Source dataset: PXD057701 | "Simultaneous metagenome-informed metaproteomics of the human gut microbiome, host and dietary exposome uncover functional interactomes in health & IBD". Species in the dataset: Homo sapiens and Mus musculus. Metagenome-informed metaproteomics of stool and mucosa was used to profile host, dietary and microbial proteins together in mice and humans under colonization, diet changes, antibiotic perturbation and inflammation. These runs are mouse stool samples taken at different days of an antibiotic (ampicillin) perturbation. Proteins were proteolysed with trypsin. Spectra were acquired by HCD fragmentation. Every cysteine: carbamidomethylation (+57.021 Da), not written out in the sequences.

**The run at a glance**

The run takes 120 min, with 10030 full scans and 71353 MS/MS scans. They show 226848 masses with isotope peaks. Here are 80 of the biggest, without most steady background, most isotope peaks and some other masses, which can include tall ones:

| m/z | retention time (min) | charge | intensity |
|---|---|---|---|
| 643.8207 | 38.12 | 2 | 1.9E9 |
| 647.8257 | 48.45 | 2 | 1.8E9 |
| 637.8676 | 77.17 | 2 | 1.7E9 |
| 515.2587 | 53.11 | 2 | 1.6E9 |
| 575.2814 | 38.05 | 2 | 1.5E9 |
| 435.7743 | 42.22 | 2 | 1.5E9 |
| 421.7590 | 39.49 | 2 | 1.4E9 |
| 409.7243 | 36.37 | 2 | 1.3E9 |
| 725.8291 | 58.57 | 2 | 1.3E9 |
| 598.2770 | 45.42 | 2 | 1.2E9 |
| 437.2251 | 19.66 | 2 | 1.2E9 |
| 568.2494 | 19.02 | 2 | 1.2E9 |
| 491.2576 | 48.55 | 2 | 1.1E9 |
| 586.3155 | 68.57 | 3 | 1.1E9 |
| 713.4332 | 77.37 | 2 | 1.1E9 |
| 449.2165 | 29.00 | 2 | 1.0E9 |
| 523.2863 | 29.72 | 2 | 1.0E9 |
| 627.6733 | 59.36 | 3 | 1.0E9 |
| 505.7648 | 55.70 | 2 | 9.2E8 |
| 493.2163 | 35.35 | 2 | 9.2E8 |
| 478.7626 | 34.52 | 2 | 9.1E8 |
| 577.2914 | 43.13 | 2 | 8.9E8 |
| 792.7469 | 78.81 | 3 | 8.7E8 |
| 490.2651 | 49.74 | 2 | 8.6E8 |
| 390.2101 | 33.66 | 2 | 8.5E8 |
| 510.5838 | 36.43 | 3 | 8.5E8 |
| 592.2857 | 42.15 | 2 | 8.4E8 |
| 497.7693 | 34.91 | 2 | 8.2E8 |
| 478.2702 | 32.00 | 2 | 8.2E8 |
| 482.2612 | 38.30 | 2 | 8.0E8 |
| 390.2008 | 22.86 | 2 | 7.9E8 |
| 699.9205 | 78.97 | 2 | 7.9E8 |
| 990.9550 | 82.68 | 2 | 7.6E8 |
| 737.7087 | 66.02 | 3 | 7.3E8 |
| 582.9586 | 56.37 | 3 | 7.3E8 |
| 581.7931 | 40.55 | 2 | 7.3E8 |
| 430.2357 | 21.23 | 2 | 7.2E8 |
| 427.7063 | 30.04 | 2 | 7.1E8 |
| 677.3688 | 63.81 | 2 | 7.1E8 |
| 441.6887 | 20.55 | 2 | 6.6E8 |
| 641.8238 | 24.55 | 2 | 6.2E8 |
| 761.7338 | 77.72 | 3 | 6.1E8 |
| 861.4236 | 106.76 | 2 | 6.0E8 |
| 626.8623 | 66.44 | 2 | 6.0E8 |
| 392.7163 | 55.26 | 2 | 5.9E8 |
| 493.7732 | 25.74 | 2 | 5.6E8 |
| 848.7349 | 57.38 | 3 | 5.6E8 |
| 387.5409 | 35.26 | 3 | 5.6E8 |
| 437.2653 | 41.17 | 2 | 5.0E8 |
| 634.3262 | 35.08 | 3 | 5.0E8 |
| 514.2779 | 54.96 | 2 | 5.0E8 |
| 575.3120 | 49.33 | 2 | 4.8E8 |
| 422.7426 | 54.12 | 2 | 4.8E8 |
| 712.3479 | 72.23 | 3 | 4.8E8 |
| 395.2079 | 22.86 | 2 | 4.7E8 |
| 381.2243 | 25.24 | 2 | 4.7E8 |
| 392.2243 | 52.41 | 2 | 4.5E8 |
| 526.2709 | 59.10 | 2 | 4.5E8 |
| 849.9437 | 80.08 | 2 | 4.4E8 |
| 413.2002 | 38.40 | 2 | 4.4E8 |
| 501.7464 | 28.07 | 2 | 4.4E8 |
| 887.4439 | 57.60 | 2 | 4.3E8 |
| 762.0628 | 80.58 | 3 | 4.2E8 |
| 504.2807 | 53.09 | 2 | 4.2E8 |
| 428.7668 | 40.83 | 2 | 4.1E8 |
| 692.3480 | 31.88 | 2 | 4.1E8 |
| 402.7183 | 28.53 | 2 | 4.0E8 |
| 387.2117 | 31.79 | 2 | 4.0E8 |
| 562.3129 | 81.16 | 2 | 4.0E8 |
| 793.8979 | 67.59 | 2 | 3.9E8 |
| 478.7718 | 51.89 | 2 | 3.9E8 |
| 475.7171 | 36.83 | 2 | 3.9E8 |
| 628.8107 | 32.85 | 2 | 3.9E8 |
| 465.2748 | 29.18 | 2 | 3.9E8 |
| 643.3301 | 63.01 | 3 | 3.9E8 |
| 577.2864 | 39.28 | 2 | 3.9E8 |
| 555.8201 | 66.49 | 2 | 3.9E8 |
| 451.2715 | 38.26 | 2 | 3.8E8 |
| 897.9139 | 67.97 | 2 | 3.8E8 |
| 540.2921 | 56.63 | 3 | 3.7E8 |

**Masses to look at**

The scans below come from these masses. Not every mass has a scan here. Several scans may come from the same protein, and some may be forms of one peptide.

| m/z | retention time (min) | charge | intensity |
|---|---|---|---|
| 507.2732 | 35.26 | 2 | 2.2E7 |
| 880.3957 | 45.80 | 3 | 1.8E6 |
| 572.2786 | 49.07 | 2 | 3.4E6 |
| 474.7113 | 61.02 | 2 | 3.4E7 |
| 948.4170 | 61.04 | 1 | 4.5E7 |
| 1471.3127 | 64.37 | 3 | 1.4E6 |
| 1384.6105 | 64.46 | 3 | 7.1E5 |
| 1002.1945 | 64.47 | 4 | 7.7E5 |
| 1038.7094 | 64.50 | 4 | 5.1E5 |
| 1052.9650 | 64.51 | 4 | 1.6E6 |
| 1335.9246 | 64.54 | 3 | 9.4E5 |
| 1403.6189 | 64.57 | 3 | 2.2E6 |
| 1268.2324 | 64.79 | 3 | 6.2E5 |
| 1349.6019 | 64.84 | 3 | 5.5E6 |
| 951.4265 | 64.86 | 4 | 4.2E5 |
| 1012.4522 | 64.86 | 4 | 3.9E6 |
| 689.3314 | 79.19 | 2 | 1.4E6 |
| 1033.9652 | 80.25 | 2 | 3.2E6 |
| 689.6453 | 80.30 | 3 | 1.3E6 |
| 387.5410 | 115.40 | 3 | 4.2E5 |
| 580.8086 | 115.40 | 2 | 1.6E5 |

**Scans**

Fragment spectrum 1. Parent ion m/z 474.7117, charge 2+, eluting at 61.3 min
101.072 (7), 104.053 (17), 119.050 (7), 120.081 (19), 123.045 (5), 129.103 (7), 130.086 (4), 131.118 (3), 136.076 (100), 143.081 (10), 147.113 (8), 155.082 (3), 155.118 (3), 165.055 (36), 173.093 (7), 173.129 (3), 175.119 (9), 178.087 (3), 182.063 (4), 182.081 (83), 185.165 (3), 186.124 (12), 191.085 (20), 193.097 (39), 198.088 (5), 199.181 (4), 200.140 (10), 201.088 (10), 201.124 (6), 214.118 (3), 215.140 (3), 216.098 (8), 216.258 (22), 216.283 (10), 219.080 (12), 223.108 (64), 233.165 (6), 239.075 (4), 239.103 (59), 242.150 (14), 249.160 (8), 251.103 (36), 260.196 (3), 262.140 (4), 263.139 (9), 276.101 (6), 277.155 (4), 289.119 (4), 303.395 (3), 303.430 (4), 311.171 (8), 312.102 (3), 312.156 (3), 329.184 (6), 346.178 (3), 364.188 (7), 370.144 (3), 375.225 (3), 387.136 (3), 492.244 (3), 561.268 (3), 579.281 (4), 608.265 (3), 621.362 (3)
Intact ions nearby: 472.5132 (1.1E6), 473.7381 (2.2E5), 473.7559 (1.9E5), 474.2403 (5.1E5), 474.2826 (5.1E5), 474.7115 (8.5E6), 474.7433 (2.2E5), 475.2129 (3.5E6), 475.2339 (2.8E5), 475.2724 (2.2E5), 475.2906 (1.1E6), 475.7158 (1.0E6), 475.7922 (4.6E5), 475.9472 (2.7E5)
Best hit: SYLQSMGY
Conf.: 0.98
Protein: Scavenger receptor cysteine-rich domain-containing protein DMBT1 (Dmbt1, Q60997, Mus musculus)
Peak labels: y1 = 182.081 | y2 = 239.103 | y3 = 370.144 | b2 = 251.103 | b3 = 364.188 | b4 = 492.244 | b5 = 579.281 | b3-H2O = 346.178 | b5-H2O = 561.268 | a2 = 223.108 | int SM-CO = 191.085 | int QS-H2O = 198.088 | int QS = 216.098 | int SM = 219.080 | int LQ = 242.150 | int YL-CO = 249.160 | int SMG = 276.101 | int YL = 277.155 | int LQS-H2O = 311.171 | int LQS = 329.184 | Imm-Q = 101.072 | Imm-M = 104.053 | Imm-Y = 136.076

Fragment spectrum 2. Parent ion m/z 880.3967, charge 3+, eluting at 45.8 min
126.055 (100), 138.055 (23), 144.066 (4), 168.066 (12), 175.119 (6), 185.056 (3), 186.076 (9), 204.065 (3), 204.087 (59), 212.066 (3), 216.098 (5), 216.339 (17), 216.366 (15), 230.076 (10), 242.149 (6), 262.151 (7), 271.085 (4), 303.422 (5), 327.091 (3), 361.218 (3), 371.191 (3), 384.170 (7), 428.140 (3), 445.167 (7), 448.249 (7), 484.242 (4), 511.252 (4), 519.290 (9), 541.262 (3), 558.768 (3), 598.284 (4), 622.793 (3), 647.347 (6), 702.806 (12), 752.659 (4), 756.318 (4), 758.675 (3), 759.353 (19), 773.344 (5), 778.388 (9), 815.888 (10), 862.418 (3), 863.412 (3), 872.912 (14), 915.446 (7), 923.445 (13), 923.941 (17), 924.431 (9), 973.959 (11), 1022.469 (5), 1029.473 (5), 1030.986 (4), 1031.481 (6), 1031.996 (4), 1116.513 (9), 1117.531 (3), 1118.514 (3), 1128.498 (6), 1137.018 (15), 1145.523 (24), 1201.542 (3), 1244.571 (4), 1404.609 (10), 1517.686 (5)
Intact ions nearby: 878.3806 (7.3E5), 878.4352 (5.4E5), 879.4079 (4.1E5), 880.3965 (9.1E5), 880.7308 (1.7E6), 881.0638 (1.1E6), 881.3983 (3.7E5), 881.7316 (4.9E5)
Best hit: SDFDNNTTNLLCQSNHMQASVSR
Conf.: 0.99
Protein: Scavenger receptor cysteine-rich domain-containing protein DMBT1 (Dmbt1, Q60997, Mus musculus)
Peak labels: y1 = 175.119 | y2 = 262.151 | y3 = 361.218 | y4 = 448.249 | y5 = 519.290 | y6 = 647.347 | y7 = 778.388 | y8 = 915.446 | y9 = 1029.473 | y10 = 1116.513 | y10²⁺ = 558.768 | y11 = 1244.571 | y11²⁺ = 622.793 | y12 = 1404.609 | y12²⁺ = 702.806 | y13 = 1517.686 | y13²⁺ = 759.353 | y14²⁺ = 815.888 | y15²⁺ = 872.912 | y16²⁺ = 923.445 | y17²⁺ = 973.959 | y18²⁺ = 1030.986 | y20²⁺ = 1145.523 | y18-NH3²⁺ = 1022.469 | y20-NH3²⁺ = 1137.018 | b2-H2O = 185.056 | int DNNT = 445.167 | y16²⁺ iso1 = 923.941 | y18²⁺ iso1 = 1031.481

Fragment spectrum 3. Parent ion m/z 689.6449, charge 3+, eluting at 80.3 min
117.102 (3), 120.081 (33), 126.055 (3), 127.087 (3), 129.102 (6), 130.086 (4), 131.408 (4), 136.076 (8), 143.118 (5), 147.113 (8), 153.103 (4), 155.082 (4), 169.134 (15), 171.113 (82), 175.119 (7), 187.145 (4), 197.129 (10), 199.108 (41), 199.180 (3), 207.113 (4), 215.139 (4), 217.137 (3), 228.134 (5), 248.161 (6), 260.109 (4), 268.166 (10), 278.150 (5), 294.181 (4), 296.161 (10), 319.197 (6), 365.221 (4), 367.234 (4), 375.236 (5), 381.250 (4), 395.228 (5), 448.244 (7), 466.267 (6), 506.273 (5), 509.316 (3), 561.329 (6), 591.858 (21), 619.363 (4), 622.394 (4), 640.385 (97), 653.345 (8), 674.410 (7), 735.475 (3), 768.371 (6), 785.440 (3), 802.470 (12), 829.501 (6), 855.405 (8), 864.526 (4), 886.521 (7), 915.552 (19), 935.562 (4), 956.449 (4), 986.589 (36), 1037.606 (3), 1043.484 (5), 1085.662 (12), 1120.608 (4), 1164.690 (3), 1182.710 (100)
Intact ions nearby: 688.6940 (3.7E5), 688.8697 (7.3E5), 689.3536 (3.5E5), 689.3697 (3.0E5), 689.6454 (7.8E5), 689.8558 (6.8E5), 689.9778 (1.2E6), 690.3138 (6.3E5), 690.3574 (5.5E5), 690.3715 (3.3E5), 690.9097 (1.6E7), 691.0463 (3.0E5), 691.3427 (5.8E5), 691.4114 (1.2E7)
Best hit: VCDGSLGSFTSTSN(deam)FMSIR
Conf.: 0.90
Protein: Scavenger receptor cysteine-rich domain-containing protein DMBT1 (Dmbt1, Q60997, Mus musculus)
Peak labels: y1 = 175.119 | y3 = 375.236 | y4 = 506.273 | y5 = 653.345 | y6 = 768.371 | y7 = 855.405 | y8 = 956.449 | y9 = 1043.484 | b2 = 260.109 | Imm-F = 120.081

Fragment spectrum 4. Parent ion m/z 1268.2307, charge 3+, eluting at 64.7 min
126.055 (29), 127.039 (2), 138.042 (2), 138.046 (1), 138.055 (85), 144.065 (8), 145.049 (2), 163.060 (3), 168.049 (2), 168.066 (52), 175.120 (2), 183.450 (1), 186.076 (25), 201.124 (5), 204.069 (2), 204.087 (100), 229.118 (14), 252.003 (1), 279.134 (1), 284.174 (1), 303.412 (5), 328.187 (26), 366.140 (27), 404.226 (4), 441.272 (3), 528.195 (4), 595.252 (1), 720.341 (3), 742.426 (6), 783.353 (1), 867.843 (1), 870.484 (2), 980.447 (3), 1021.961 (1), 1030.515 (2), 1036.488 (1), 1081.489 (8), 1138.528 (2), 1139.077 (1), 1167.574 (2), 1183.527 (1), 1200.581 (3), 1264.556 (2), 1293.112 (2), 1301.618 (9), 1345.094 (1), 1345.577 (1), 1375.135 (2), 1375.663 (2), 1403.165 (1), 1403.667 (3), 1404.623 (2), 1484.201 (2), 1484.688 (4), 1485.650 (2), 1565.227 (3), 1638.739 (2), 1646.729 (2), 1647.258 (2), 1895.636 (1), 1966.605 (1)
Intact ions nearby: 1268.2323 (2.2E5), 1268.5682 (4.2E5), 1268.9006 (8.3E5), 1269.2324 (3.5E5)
Best hit: DLVIPGWNSSYHCQPQITQR, glycosylated (about 1404 Da of glycan, composition uncertain)
Conf.: 0.90
Protein: Scavenger receptor cysteine-rich domain-containing protein DMBT1 (Dmbt1, Q60997, Mus musculus)
Peak labels: y1 = 175.120 | y3 = 404.226 | y6 = 742.426 | y7 = 870.484 | y8 = 1030.515 | y9 = 1167.574 | y17²⁺ = 1036.488 | b2 = 229.118 | b3 = 328.187 | b4 = 441.272 | a2 = 201.124 | HexNAc fragment oxonium = 138.055 | HexNAc fragment oxonium = 144.065 | HexNAc-2H2O oxonium = 168.066 | HexNAc-H2O oxonium = 186.076 | HexNAc oxonium = 204.087 | HexHexNAc oxonium = 366.140 | Hex2HexNAc oxonium = 528.195 | Y1²⁺ = 1301.618 | Y2²⁺ = 1403.165 | Y3²⁺ = 1484.201 | Y4²⁺ = 1565.227 | Y2²⁺ iso1 = 1403.667

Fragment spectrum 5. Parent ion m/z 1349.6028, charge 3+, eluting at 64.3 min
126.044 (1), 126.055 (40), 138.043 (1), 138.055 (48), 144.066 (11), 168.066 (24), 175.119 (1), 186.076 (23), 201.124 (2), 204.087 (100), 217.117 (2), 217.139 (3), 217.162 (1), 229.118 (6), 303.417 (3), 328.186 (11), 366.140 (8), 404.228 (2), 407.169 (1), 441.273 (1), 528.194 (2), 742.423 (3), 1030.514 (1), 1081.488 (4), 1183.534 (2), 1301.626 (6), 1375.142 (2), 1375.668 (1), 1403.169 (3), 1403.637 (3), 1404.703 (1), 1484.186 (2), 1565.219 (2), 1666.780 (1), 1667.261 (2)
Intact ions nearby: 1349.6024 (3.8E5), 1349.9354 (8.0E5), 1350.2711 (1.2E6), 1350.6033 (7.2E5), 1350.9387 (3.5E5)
Best hit: DLVIPGWNSSYHCQPQITQR with an N-glycan of about 1648 Da, composition not settled
Conf.: 0.90
Protein: Scavenger receptor cysteine-rich domain-containing protein DMBT1 (Dmbt1, Q60997, Mus musculus)
Peak labels: y1 = 175.119 | y3 = 404.228 | y6 = 742.423 | y8 = 1030.514 | b2 = 229.118 | b3 = 328.186 | b4 = 441.273 | a2 = 201.124 | HexNAc fragment oxonium = 138.055 | HexNAc fragment oxonium = 144.066 | HexNAc-2H2O oxonium = 168.066 | HexNAc-H2O oxonium = 186.076 | HexNAc oxonium = 204.087 | HexHexNAc oxonium = 366.140 | Hex2HexNAc oxonium = 528.194 | Y1²⁺ = 1301.626 | Y2²⁺ = 1403.169 | Y3²⁺ = 1484.186 | Y4²⁺ = 1565.219

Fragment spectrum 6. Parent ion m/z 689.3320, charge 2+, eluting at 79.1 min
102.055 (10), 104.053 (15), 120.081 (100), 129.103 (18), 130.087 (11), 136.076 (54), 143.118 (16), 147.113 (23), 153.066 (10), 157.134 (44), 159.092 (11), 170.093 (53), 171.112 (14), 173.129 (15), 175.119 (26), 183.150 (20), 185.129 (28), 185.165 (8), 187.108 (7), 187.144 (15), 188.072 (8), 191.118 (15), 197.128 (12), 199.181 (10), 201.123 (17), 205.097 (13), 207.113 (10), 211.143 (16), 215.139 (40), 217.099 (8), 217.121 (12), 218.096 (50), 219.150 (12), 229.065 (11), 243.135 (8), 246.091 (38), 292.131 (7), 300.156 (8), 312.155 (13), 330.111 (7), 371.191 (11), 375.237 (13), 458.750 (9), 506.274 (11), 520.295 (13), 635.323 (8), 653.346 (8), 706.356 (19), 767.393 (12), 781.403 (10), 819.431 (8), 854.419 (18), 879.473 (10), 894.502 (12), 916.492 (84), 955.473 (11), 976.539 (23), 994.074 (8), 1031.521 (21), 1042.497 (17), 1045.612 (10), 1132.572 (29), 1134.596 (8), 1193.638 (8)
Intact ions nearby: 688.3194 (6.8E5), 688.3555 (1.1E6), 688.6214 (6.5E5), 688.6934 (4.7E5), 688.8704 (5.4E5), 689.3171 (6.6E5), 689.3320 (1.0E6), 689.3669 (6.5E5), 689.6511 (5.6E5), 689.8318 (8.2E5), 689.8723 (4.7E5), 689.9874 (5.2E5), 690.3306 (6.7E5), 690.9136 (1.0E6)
Relative to scan 3, the neutral mass is about 689.26 Da lighter. Shared peaks include that scan's y1, y3, y4 and y5.
Best hit: SFTSTSNFMSIR
Conf.: 0.95
Protein: Scavenger receptor cysteine-rich domain-containing protein DMBT1 (Dmbt1, Q60997, Mus musculus)
Peak labels: y1 = 175.119 | y3 = 375.237 | y4 = 506.274 | y5 = 653.346 | y6 = 767.393 | y7 = 854.419 | y8 = 955.473 | y9 = 1042.497 | b2-H2O = 217.099 | a2 = 207.113 | Imm-M = 104.053 | Imm-F = 120.081

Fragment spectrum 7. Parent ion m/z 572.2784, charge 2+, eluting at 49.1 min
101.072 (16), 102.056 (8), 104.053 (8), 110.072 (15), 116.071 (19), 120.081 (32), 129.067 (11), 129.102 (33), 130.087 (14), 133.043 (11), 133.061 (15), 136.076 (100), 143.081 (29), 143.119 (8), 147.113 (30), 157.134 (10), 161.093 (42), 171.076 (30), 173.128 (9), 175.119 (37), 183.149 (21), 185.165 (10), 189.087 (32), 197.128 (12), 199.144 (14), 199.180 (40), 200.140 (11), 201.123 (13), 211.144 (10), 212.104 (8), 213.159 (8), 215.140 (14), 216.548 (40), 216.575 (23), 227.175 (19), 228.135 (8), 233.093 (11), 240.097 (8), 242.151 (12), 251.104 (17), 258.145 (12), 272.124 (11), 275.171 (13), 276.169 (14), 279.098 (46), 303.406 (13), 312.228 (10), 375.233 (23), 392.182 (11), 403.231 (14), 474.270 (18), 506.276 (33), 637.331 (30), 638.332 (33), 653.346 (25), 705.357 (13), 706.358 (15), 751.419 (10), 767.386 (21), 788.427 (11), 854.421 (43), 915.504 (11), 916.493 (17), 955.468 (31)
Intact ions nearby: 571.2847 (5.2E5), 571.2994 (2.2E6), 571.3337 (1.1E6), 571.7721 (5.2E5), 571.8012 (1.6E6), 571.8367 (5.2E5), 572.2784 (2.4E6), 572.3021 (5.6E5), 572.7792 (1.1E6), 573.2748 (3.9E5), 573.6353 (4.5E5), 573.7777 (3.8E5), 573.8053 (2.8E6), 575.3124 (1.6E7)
Compared with scan 6, this peptide measures about 234.11 Da lighter. Recurring here: scan 6's y1, y3, y4, y5, y6, y7 and y8.
Best hit: TSTSNFMSIR
Conf.: 0.99
Protein: Scavenger receptor cysteine-rich domain-containing protein DMBT1 (Dmbt1, Q60997, Mus musculus)
Peak labels: y1 = 175.119 | y3 = 375.233 | y4 = 506.276 | y5 = 653.346 | y6 = 767.386 | y7 = 854.421 | y8 = 955.468 | b2 = 189.087 | b2-H2O = 171.076 | b3-H2O = 272.124 | a2 = 161.093 | Imm-M = 104.053 | Imm-F = 120.081

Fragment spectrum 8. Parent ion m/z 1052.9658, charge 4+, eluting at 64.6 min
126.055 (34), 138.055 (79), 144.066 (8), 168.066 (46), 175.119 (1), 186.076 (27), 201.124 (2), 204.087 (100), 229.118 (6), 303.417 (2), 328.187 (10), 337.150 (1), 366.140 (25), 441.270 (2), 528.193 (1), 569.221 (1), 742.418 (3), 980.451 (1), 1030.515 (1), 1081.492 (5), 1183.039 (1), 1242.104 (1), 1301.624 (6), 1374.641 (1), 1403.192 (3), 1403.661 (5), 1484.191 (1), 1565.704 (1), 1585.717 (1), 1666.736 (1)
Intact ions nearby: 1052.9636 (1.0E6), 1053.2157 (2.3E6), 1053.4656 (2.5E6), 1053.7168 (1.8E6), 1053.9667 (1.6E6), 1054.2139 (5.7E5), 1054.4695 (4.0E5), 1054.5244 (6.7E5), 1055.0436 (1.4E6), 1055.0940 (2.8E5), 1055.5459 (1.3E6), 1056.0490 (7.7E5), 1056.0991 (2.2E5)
Best hit: DLVIPGWN(HexNAc5Hex4Fuc1)SSYHCQPQITQR
Conf.: 0.90
Protein: Scavenger receptor cysteine-rich domain-containing protein DMBT1 (Dmbt1, Q60997, Mus musculus)
Peak labels: y1 = 175.119 | y6 = 742.418 | y8 = 1030.515 | b2 = 229.118 | b3 = 328.187 | b4 = 441.270 | a2 = 201.124 | HexNAc fragment oxonium = 138.055 | HexNAc fragment oxonium = 144.066 | HexNAc-2H2O oxonium = 168.066 | HexNAc-H2O oxonium = 186.076 | HexNAc oxonium = 204.087 | HexHexNAc oxonium = 366.140 | Hex2HexNAc oxonium = 528.193 | Y1²⁺ = 1301.624 | Y1+Fuc²⁺ = 1374.641 | Y3²⁺ = 1484.191

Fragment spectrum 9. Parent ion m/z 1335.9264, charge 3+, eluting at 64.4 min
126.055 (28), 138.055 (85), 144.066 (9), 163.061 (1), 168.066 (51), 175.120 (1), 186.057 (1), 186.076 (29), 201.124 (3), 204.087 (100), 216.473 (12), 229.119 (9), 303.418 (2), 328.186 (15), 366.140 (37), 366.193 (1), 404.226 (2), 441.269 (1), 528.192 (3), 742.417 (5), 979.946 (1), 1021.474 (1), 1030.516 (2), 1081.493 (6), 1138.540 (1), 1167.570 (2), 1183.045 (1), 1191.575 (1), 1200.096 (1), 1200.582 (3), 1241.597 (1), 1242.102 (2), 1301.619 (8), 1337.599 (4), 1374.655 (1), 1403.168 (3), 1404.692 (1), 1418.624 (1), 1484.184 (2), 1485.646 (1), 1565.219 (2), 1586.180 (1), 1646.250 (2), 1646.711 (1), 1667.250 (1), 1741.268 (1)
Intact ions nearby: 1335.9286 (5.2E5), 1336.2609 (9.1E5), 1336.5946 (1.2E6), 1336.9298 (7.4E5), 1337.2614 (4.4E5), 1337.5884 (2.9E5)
Best hit: DLVIPGWN(HexNAc4Hex4Fuc1)SSYHCQPQITQR
Conf.: 0.90
Protein: Scavenger receptor cysteine-rich domain-containing protein DMBT1 (Dmbt1, Q60997, Mus musculus)
Peak labels: y1 = 175.120 | y3 = 404.226 | y6 = 742.417 | y8 = 1030.516 | y9 = 1167.570 | y16²⁺ = 979.946 | b2 = 229.119 | b3 = 328.186 | b4 = 441.269 | a2 = 201.124 | HexNAc fragment oxonium = 138.055 | HexNAc fragment oxonium = 144.066 | HexNAc-2H2O oxonium = 168.066 | HexNAc-H2O oxonium = 186.076 | HexNAc oxonium = 204.087 | HexHexNAc oxonium = 366.140 | Hex2HexNAc oxonium = 528.192 | Y0²⁺ = 1200.096 | Y1²⁺ = 1301.619 | Y1+Fuc²⁺ = 1374.655 | Y2²⁺ = 1403.168 | Y3²⁺ = 1484.184 | Y4²⁺ = 1565.219 | Y5²⁺ = 1646.250

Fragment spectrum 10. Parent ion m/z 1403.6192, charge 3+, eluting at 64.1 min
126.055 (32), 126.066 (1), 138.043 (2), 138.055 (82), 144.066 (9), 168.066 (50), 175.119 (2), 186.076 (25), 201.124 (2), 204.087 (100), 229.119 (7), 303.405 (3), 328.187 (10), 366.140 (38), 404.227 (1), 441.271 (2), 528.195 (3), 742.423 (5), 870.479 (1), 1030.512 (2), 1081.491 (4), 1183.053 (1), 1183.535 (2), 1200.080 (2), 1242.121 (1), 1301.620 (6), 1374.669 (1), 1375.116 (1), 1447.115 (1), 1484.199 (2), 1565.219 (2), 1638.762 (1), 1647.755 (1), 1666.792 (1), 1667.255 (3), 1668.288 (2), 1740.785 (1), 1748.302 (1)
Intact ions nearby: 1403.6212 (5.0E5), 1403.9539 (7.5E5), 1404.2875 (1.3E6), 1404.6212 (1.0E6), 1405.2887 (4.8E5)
Best hit: DLVIPGWN(HexNAc5Hex4Fuc1)SSYHCQPQITQR
Conf.: 0.90
Protein: Scavenger receptor cysteine-rich domain-containing protein DMBT1 (Dmbt1, Q60997, Mus musculus)
Peak labels: y1 = 175.119 | y3 = 404.227 | y6 = 742.423 | y7 = 870.479 | y8 = 1030.512 | b2 = 229.119 | b3 = 328.187 | b4 = 441.271 | a2 = 201.124 | HexNAc fragment oxonium = 138.055 | HexNAc fragment oxonium = 144.066 | HexNAc-2H2O oxonium = 168.066 | HexNAc-H2O oxonium = 186.076 | HexNAc oxonium = 204.087 | HexHexNAc oxonium = 366.140 | Hex2HexNAc oxonium = 528.195 | Y0²⁺ = 1200.080 | Y1²⁺ = 1301.620 | Y3²⁺ = 1484.199 | Y4²⁺ = 1565.219

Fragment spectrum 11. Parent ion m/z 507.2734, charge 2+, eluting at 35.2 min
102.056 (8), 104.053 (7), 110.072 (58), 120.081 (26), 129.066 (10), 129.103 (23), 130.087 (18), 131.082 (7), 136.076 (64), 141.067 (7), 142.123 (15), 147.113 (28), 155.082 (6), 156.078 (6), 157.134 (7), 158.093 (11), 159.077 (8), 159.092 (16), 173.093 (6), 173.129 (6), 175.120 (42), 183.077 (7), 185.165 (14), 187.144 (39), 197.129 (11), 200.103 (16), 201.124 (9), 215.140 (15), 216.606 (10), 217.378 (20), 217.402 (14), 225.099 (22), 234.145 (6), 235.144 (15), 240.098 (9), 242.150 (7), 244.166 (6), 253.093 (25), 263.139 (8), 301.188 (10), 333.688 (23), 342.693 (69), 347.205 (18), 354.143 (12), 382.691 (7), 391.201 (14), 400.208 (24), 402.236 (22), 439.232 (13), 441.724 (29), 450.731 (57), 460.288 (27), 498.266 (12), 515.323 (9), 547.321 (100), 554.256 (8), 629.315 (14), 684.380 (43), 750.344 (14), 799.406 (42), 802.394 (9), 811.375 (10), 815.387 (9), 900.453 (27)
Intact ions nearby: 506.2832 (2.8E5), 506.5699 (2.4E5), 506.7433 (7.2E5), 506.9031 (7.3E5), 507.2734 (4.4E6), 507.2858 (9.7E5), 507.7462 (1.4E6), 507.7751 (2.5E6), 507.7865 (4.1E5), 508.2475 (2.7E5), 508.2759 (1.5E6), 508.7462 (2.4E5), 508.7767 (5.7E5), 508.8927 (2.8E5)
Best hit: ITDHSITAR
Conf.: 0.99
Protein: Scavenger receptor cysteine-rich domain-containing protein DMBT1 (Dmbt1, Q60997, Mus musculus)
Peak labels: y1 = 175.120 | y3 = 347.205 | y4 = 460.288 | y5 = 547.321 | y6 = 684.380 | y6²⁺ = 342.693 | y7 = 799.406 | y7²⁺ = 400.208 | y8 = 900.453 | y8²⁺ = 450.731 | b2 = 215.140 | b5 = 554.256 | y1-NH3 = 158.093 | y6-H2O²⁺ = 333.688 | y7-H2O²⁺ = 391.201 | y8-H2O²⁺ = 441.724 | b2-H2O = 197.129 | a2 = 187.144 | p-H2O²⁺ = 498.266 | int TA-H2O = 155.082 | int TA = 173.093 | int SI-CO = 173.129 | int SI = 201.124 | int HS = 225.099 | int DH = 253.093 | int TDH = 354.143 | int HSIT = 439.232 | Imm-H = 110.072

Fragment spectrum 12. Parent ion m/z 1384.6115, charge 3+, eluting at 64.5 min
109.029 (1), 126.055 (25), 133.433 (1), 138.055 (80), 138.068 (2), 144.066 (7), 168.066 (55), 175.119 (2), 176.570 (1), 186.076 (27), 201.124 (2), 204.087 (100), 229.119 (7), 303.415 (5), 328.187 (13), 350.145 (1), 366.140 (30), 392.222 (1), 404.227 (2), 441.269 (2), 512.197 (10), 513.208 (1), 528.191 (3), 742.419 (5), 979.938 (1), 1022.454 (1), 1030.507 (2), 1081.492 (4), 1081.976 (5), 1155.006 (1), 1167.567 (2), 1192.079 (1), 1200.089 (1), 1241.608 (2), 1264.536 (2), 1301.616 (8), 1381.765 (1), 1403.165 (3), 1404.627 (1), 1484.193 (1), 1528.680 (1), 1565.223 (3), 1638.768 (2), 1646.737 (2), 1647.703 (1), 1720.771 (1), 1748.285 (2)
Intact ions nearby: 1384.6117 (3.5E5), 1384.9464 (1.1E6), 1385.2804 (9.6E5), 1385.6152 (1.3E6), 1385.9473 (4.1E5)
Best hit: DLVIPGWNSSYHCQPQITQR with an N-glycan of about 1753 Da, composition not settled
Conf.: 0.90
Protein: Scavenger receptor cysteine-rich domain-containing protein DMBT1 (Dmbt1, Q60997, Mus musculus)
Peak labels: y1 = 175.119 | y3 = 404.227 | y6 = 742.419 | y8 = 1030.507 | y9 = 1167.567 | y16²⁺ = 979.938 | b2 = 229.119 | b3 = 328.187 | b4 = 441.269 | a2 = 201.124 | HexNAc fragment oxonium = 138.055 | HexNAc fragment oxonium = 144.066 | HexNAc-2H2O oxonium = 168.066 | HexNAc-H2O oxonium = 186.076 | HexNAc oxonium = 204.087 | HexHexNAc oxonium = 366.140 | HexHexNAcFuc oxonium = 512.197 | Hex2HexNAc oxonium = 528.191 | Y0²⁺ = 1200.089 | Y1²⁺ = 1301.616 | Y2²⁺ = 1403.165 | Y3²⁺ = 1484.193 | Y4²⁺ = 1565.223

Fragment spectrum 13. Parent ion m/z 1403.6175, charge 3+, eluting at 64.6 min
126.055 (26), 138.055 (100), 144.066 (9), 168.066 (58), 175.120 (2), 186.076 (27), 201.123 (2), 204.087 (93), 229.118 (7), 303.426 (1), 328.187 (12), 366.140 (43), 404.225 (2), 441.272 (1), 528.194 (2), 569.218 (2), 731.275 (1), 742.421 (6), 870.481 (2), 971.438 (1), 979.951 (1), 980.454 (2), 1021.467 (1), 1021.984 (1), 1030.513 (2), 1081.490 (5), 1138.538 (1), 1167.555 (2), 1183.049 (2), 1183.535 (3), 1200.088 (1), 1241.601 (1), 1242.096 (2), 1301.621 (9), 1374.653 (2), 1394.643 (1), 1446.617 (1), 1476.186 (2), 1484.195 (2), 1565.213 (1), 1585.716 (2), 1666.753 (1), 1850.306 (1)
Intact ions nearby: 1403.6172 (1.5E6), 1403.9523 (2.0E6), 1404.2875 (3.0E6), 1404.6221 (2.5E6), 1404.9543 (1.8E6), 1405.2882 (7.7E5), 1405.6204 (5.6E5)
Best hit: DLVIPGWN(HexNAc5Hex4Fuc1)SSYHCQPQITQR
Conf.: 0.90
Protein: Scavenger receptor cysteine-rich domain-containing protein DMBT1 (Dmbt1, Q60997, Mus musculus)
Peak labels: y1 = 175.120 | y3 = 404.225 | y6 = 742.421 | y7 = 870.481 | y8 = 1030.513 | y16²⁺ = 979.951 | b2 = 229.118 | b3 = 328.187 | b4 = 441.272 | y16-NH3²⁺ = 971.438 | a2 = 201.123 | HexNAc fragment oxonium = 138.055 | HexNAc fragment oxonium = 144.066 | HexNAc-2H2O oxonium = 168.066 | HexNAc-H2O oxonium = 186.076 | HexNAc oxonium = 204.087 | HexHexNAc oxonium = 366.140 | Hex2HexNAc oxonium = 528.194 | Y0²⁺ = 1200.088 | Y1²⁺ = 1301.621 | Y1+Fuc²⁺ = 1374.653 | Y2+Fuc²⁺ = 1476.186 | Y3²⁺ = 1484.195 | Y4²⁺ = 1565.213 | y16²⁺ iso1 = 980.454

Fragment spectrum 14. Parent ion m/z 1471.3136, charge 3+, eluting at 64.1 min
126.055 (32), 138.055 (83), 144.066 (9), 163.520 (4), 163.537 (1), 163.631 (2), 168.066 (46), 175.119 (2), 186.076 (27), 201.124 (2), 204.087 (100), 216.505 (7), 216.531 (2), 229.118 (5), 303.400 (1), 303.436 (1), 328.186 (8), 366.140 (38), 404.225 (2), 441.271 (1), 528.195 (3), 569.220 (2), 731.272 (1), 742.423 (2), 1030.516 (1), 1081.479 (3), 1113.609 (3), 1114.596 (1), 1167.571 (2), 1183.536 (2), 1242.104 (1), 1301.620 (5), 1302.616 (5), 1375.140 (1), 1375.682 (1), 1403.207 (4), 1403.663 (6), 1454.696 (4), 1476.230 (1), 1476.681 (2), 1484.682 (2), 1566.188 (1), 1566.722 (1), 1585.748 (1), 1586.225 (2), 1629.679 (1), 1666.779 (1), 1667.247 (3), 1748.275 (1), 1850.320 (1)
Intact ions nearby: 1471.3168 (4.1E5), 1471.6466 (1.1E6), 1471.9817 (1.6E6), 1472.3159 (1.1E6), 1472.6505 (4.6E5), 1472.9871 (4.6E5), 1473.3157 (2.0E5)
Best hit: not identified

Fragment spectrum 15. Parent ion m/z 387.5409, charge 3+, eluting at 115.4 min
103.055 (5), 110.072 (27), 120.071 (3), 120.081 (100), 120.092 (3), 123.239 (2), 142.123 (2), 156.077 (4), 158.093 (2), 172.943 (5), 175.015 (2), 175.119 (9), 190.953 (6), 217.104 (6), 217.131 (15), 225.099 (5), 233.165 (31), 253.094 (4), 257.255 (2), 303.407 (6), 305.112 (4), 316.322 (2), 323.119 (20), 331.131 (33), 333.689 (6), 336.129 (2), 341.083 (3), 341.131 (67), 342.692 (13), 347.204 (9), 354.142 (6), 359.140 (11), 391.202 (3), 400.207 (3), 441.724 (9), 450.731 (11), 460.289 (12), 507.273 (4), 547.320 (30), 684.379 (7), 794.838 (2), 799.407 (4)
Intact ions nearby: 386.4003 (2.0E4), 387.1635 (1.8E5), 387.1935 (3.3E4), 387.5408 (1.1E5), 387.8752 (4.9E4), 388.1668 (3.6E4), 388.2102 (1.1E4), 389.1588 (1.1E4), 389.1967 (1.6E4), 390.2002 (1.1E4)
Relative to scan 11, this peptide measures about 147.07 Da heavier. The peaks in common include that scan's y3, y4, y5, y6, y6²⁺, y7, y7²⁺ and y8²⁺.
Best hit: FITDHSITAR
Conf.: 0.99
Protein: Scavenger receptor cysteine-rich domain-containing protein DMBT1 (Dmbt1, Q60997, Mus musculus)
Peak labels: y1 = 175.119 | y3 = 347.204 | y4 = 460.289 | y5 = 547.320 | y6 = 684.379 | y6²⁺ = 342.692 | y7 = 799.407 | y7²⁺ = 400.207 | y8²⁺ = 450.731 | y9²⁺ = 507.273 | y1-NH3 = 158.093 | y6-H2O²⁺ = 333.689 | y7-H2O²⁺ = 391.202 | y8-H2O²⁺ = 441.724 | a2 = 233.165 | int HS = 225.099 | int DH = 253.094 | int TDH-H2O = 336.129 | int TDH = 354.142 | Imm-H = 110.072 | Imm-F = 120.081

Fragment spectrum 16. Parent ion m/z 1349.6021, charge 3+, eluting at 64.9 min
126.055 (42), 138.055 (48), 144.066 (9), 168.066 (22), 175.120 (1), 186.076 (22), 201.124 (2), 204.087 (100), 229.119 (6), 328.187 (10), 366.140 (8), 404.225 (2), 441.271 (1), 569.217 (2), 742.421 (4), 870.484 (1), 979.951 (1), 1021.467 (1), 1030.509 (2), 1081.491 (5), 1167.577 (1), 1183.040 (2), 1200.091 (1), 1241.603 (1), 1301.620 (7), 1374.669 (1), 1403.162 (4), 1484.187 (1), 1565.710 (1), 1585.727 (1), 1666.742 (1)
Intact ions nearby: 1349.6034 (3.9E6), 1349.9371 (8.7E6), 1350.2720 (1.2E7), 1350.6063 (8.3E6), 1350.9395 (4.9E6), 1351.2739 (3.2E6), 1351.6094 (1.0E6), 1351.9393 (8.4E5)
Best hit: DLVIPGWN(HexNAc5Hex3Fuc1)SSYHCQPQITQR
Conf.: 0.90
Protein: Scavenger receptor cysteine-rich domain-containing protein DMBT1 (Dmbt1, Q60997, Mus musculus)
Peak labels: y1 = 175.120 | y3 = 404.225 | y6 = 742.421 | y7 = 870.484 | y8 = 1030.509 | y9 = 1167.577 | y16²⁺ = 979.951 | b2 = 229.119 | b3 = 328.187 | b4 = 441.271 | a2 = 201.124 | HexNAc fragment oxonium = 138.055 | HexNAc fragment oxonium = 144.066 | HexNAc-2H2O oxonium = 168.066 | HexNAc-H2O oxonium = 186.076 | HexNAc oxonium = 204.087 | HexHexNAc oxonium = 366.140 | Y0²⁺ = 1200.091 | Y1²⁺ = 1301.620 | Y2²⁺ = 1403.162 | Y3²⁺ = 1484.187

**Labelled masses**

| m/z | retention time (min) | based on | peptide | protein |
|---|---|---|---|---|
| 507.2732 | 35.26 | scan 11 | ITDHSITAR | Dmbt1 |
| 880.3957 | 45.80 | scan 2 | SDFDNNTTNLLCQSNHMQASVSR | Dmbt1 |
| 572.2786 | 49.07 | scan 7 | TSTSNFMSIR | Dmbt1 |
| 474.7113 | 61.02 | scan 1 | SYLQSMGY | Dmbt1 |
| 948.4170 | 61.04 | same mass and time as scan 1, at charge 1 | SYLQSMGY | Dmbt1 |
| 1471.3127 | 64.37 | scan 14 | not assigned | - |
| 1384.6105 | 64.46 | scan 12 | DLVIPGWNSSYHCQPQITQR plus an N-glycan near 1753 Da; its composition is open | Dmbt1 |
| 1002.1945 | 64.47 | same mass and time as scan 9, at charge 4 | DLVIPGWN(HexNAc4Hex4Fuc1)SSYHCQPQITQR | Dmbt1 |
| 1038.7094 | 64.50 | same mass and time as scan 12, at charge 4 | DLVIPGWNSSYHCQPQITQR plus an N-glycan near 1753 Da; its composition is open | Dmbt1 |
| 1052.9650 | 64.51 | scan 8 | DLVIPGWN(HexNAc5Hex4Fuc1)SSYHCQPQITQR | Dmbt1 |
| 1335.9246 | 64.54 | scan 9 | DLVIPGWN(HexNAc4Hex4Fuc1)SSYHCQPQITQR | Dmbt1 |
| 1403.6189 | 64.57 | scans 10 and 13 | DLVIPGWN(HexNAc5Hex4Fuc1)SSYHCQPQITQR | Dmbt1 |
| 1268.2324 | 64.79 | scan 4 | DLVIPGWNSSYHCQPQITQR carrying about 1404 Da of N-glycan of unsettled composition | Dmbt1 |
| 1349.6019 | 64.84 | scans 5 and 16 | DLVIPGWNSSYHCQPQITQR with an N-glycan of about 1648 Da, composition not settled | Dmbt1 |
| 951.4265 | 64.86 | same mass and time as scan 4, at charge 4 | DLVIPGWNSSYHCQPQITQR, glycosylated (about 1404 Da of glycan, composition uncertain) | Dmbt1 |
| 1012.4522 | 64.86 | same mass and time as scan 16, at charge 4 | DLVIPGWN(HexNAc5Hex3Fuc1)SSYHCQPQITQR | Dmbt1 |
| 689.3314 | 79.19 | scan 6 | SFTSTSNFMSIR | Dmbt1 |
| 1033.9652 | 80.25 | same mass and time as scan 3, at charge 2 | VCDGSLGSFTSTSN(deam)FMSIR | Dmbt1 |
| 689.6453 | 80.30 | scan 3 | VCDGSLGSFTSTSN(deam)FMSIR | Dmbt1 |
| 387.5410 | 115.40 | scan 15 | FITDHSITAR | Dmbt1 |
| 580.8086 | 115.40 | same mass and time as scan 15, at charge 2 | FITDHSITAR | Dmbt1 |

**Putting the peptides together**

- Scans 1, 2, 3, 4, 5, 6, 7, 8, 9, 10, 11, 12, 13, 15 and 16: 8 peptides of Scavenger receptor cysteine-rich domain-containing protein DMBT1 (Dmbt1, Q60997, Mus musculus). These scans cover residues 1705-1733, 1741-1771 and 1775-1794 of its 2085 residues.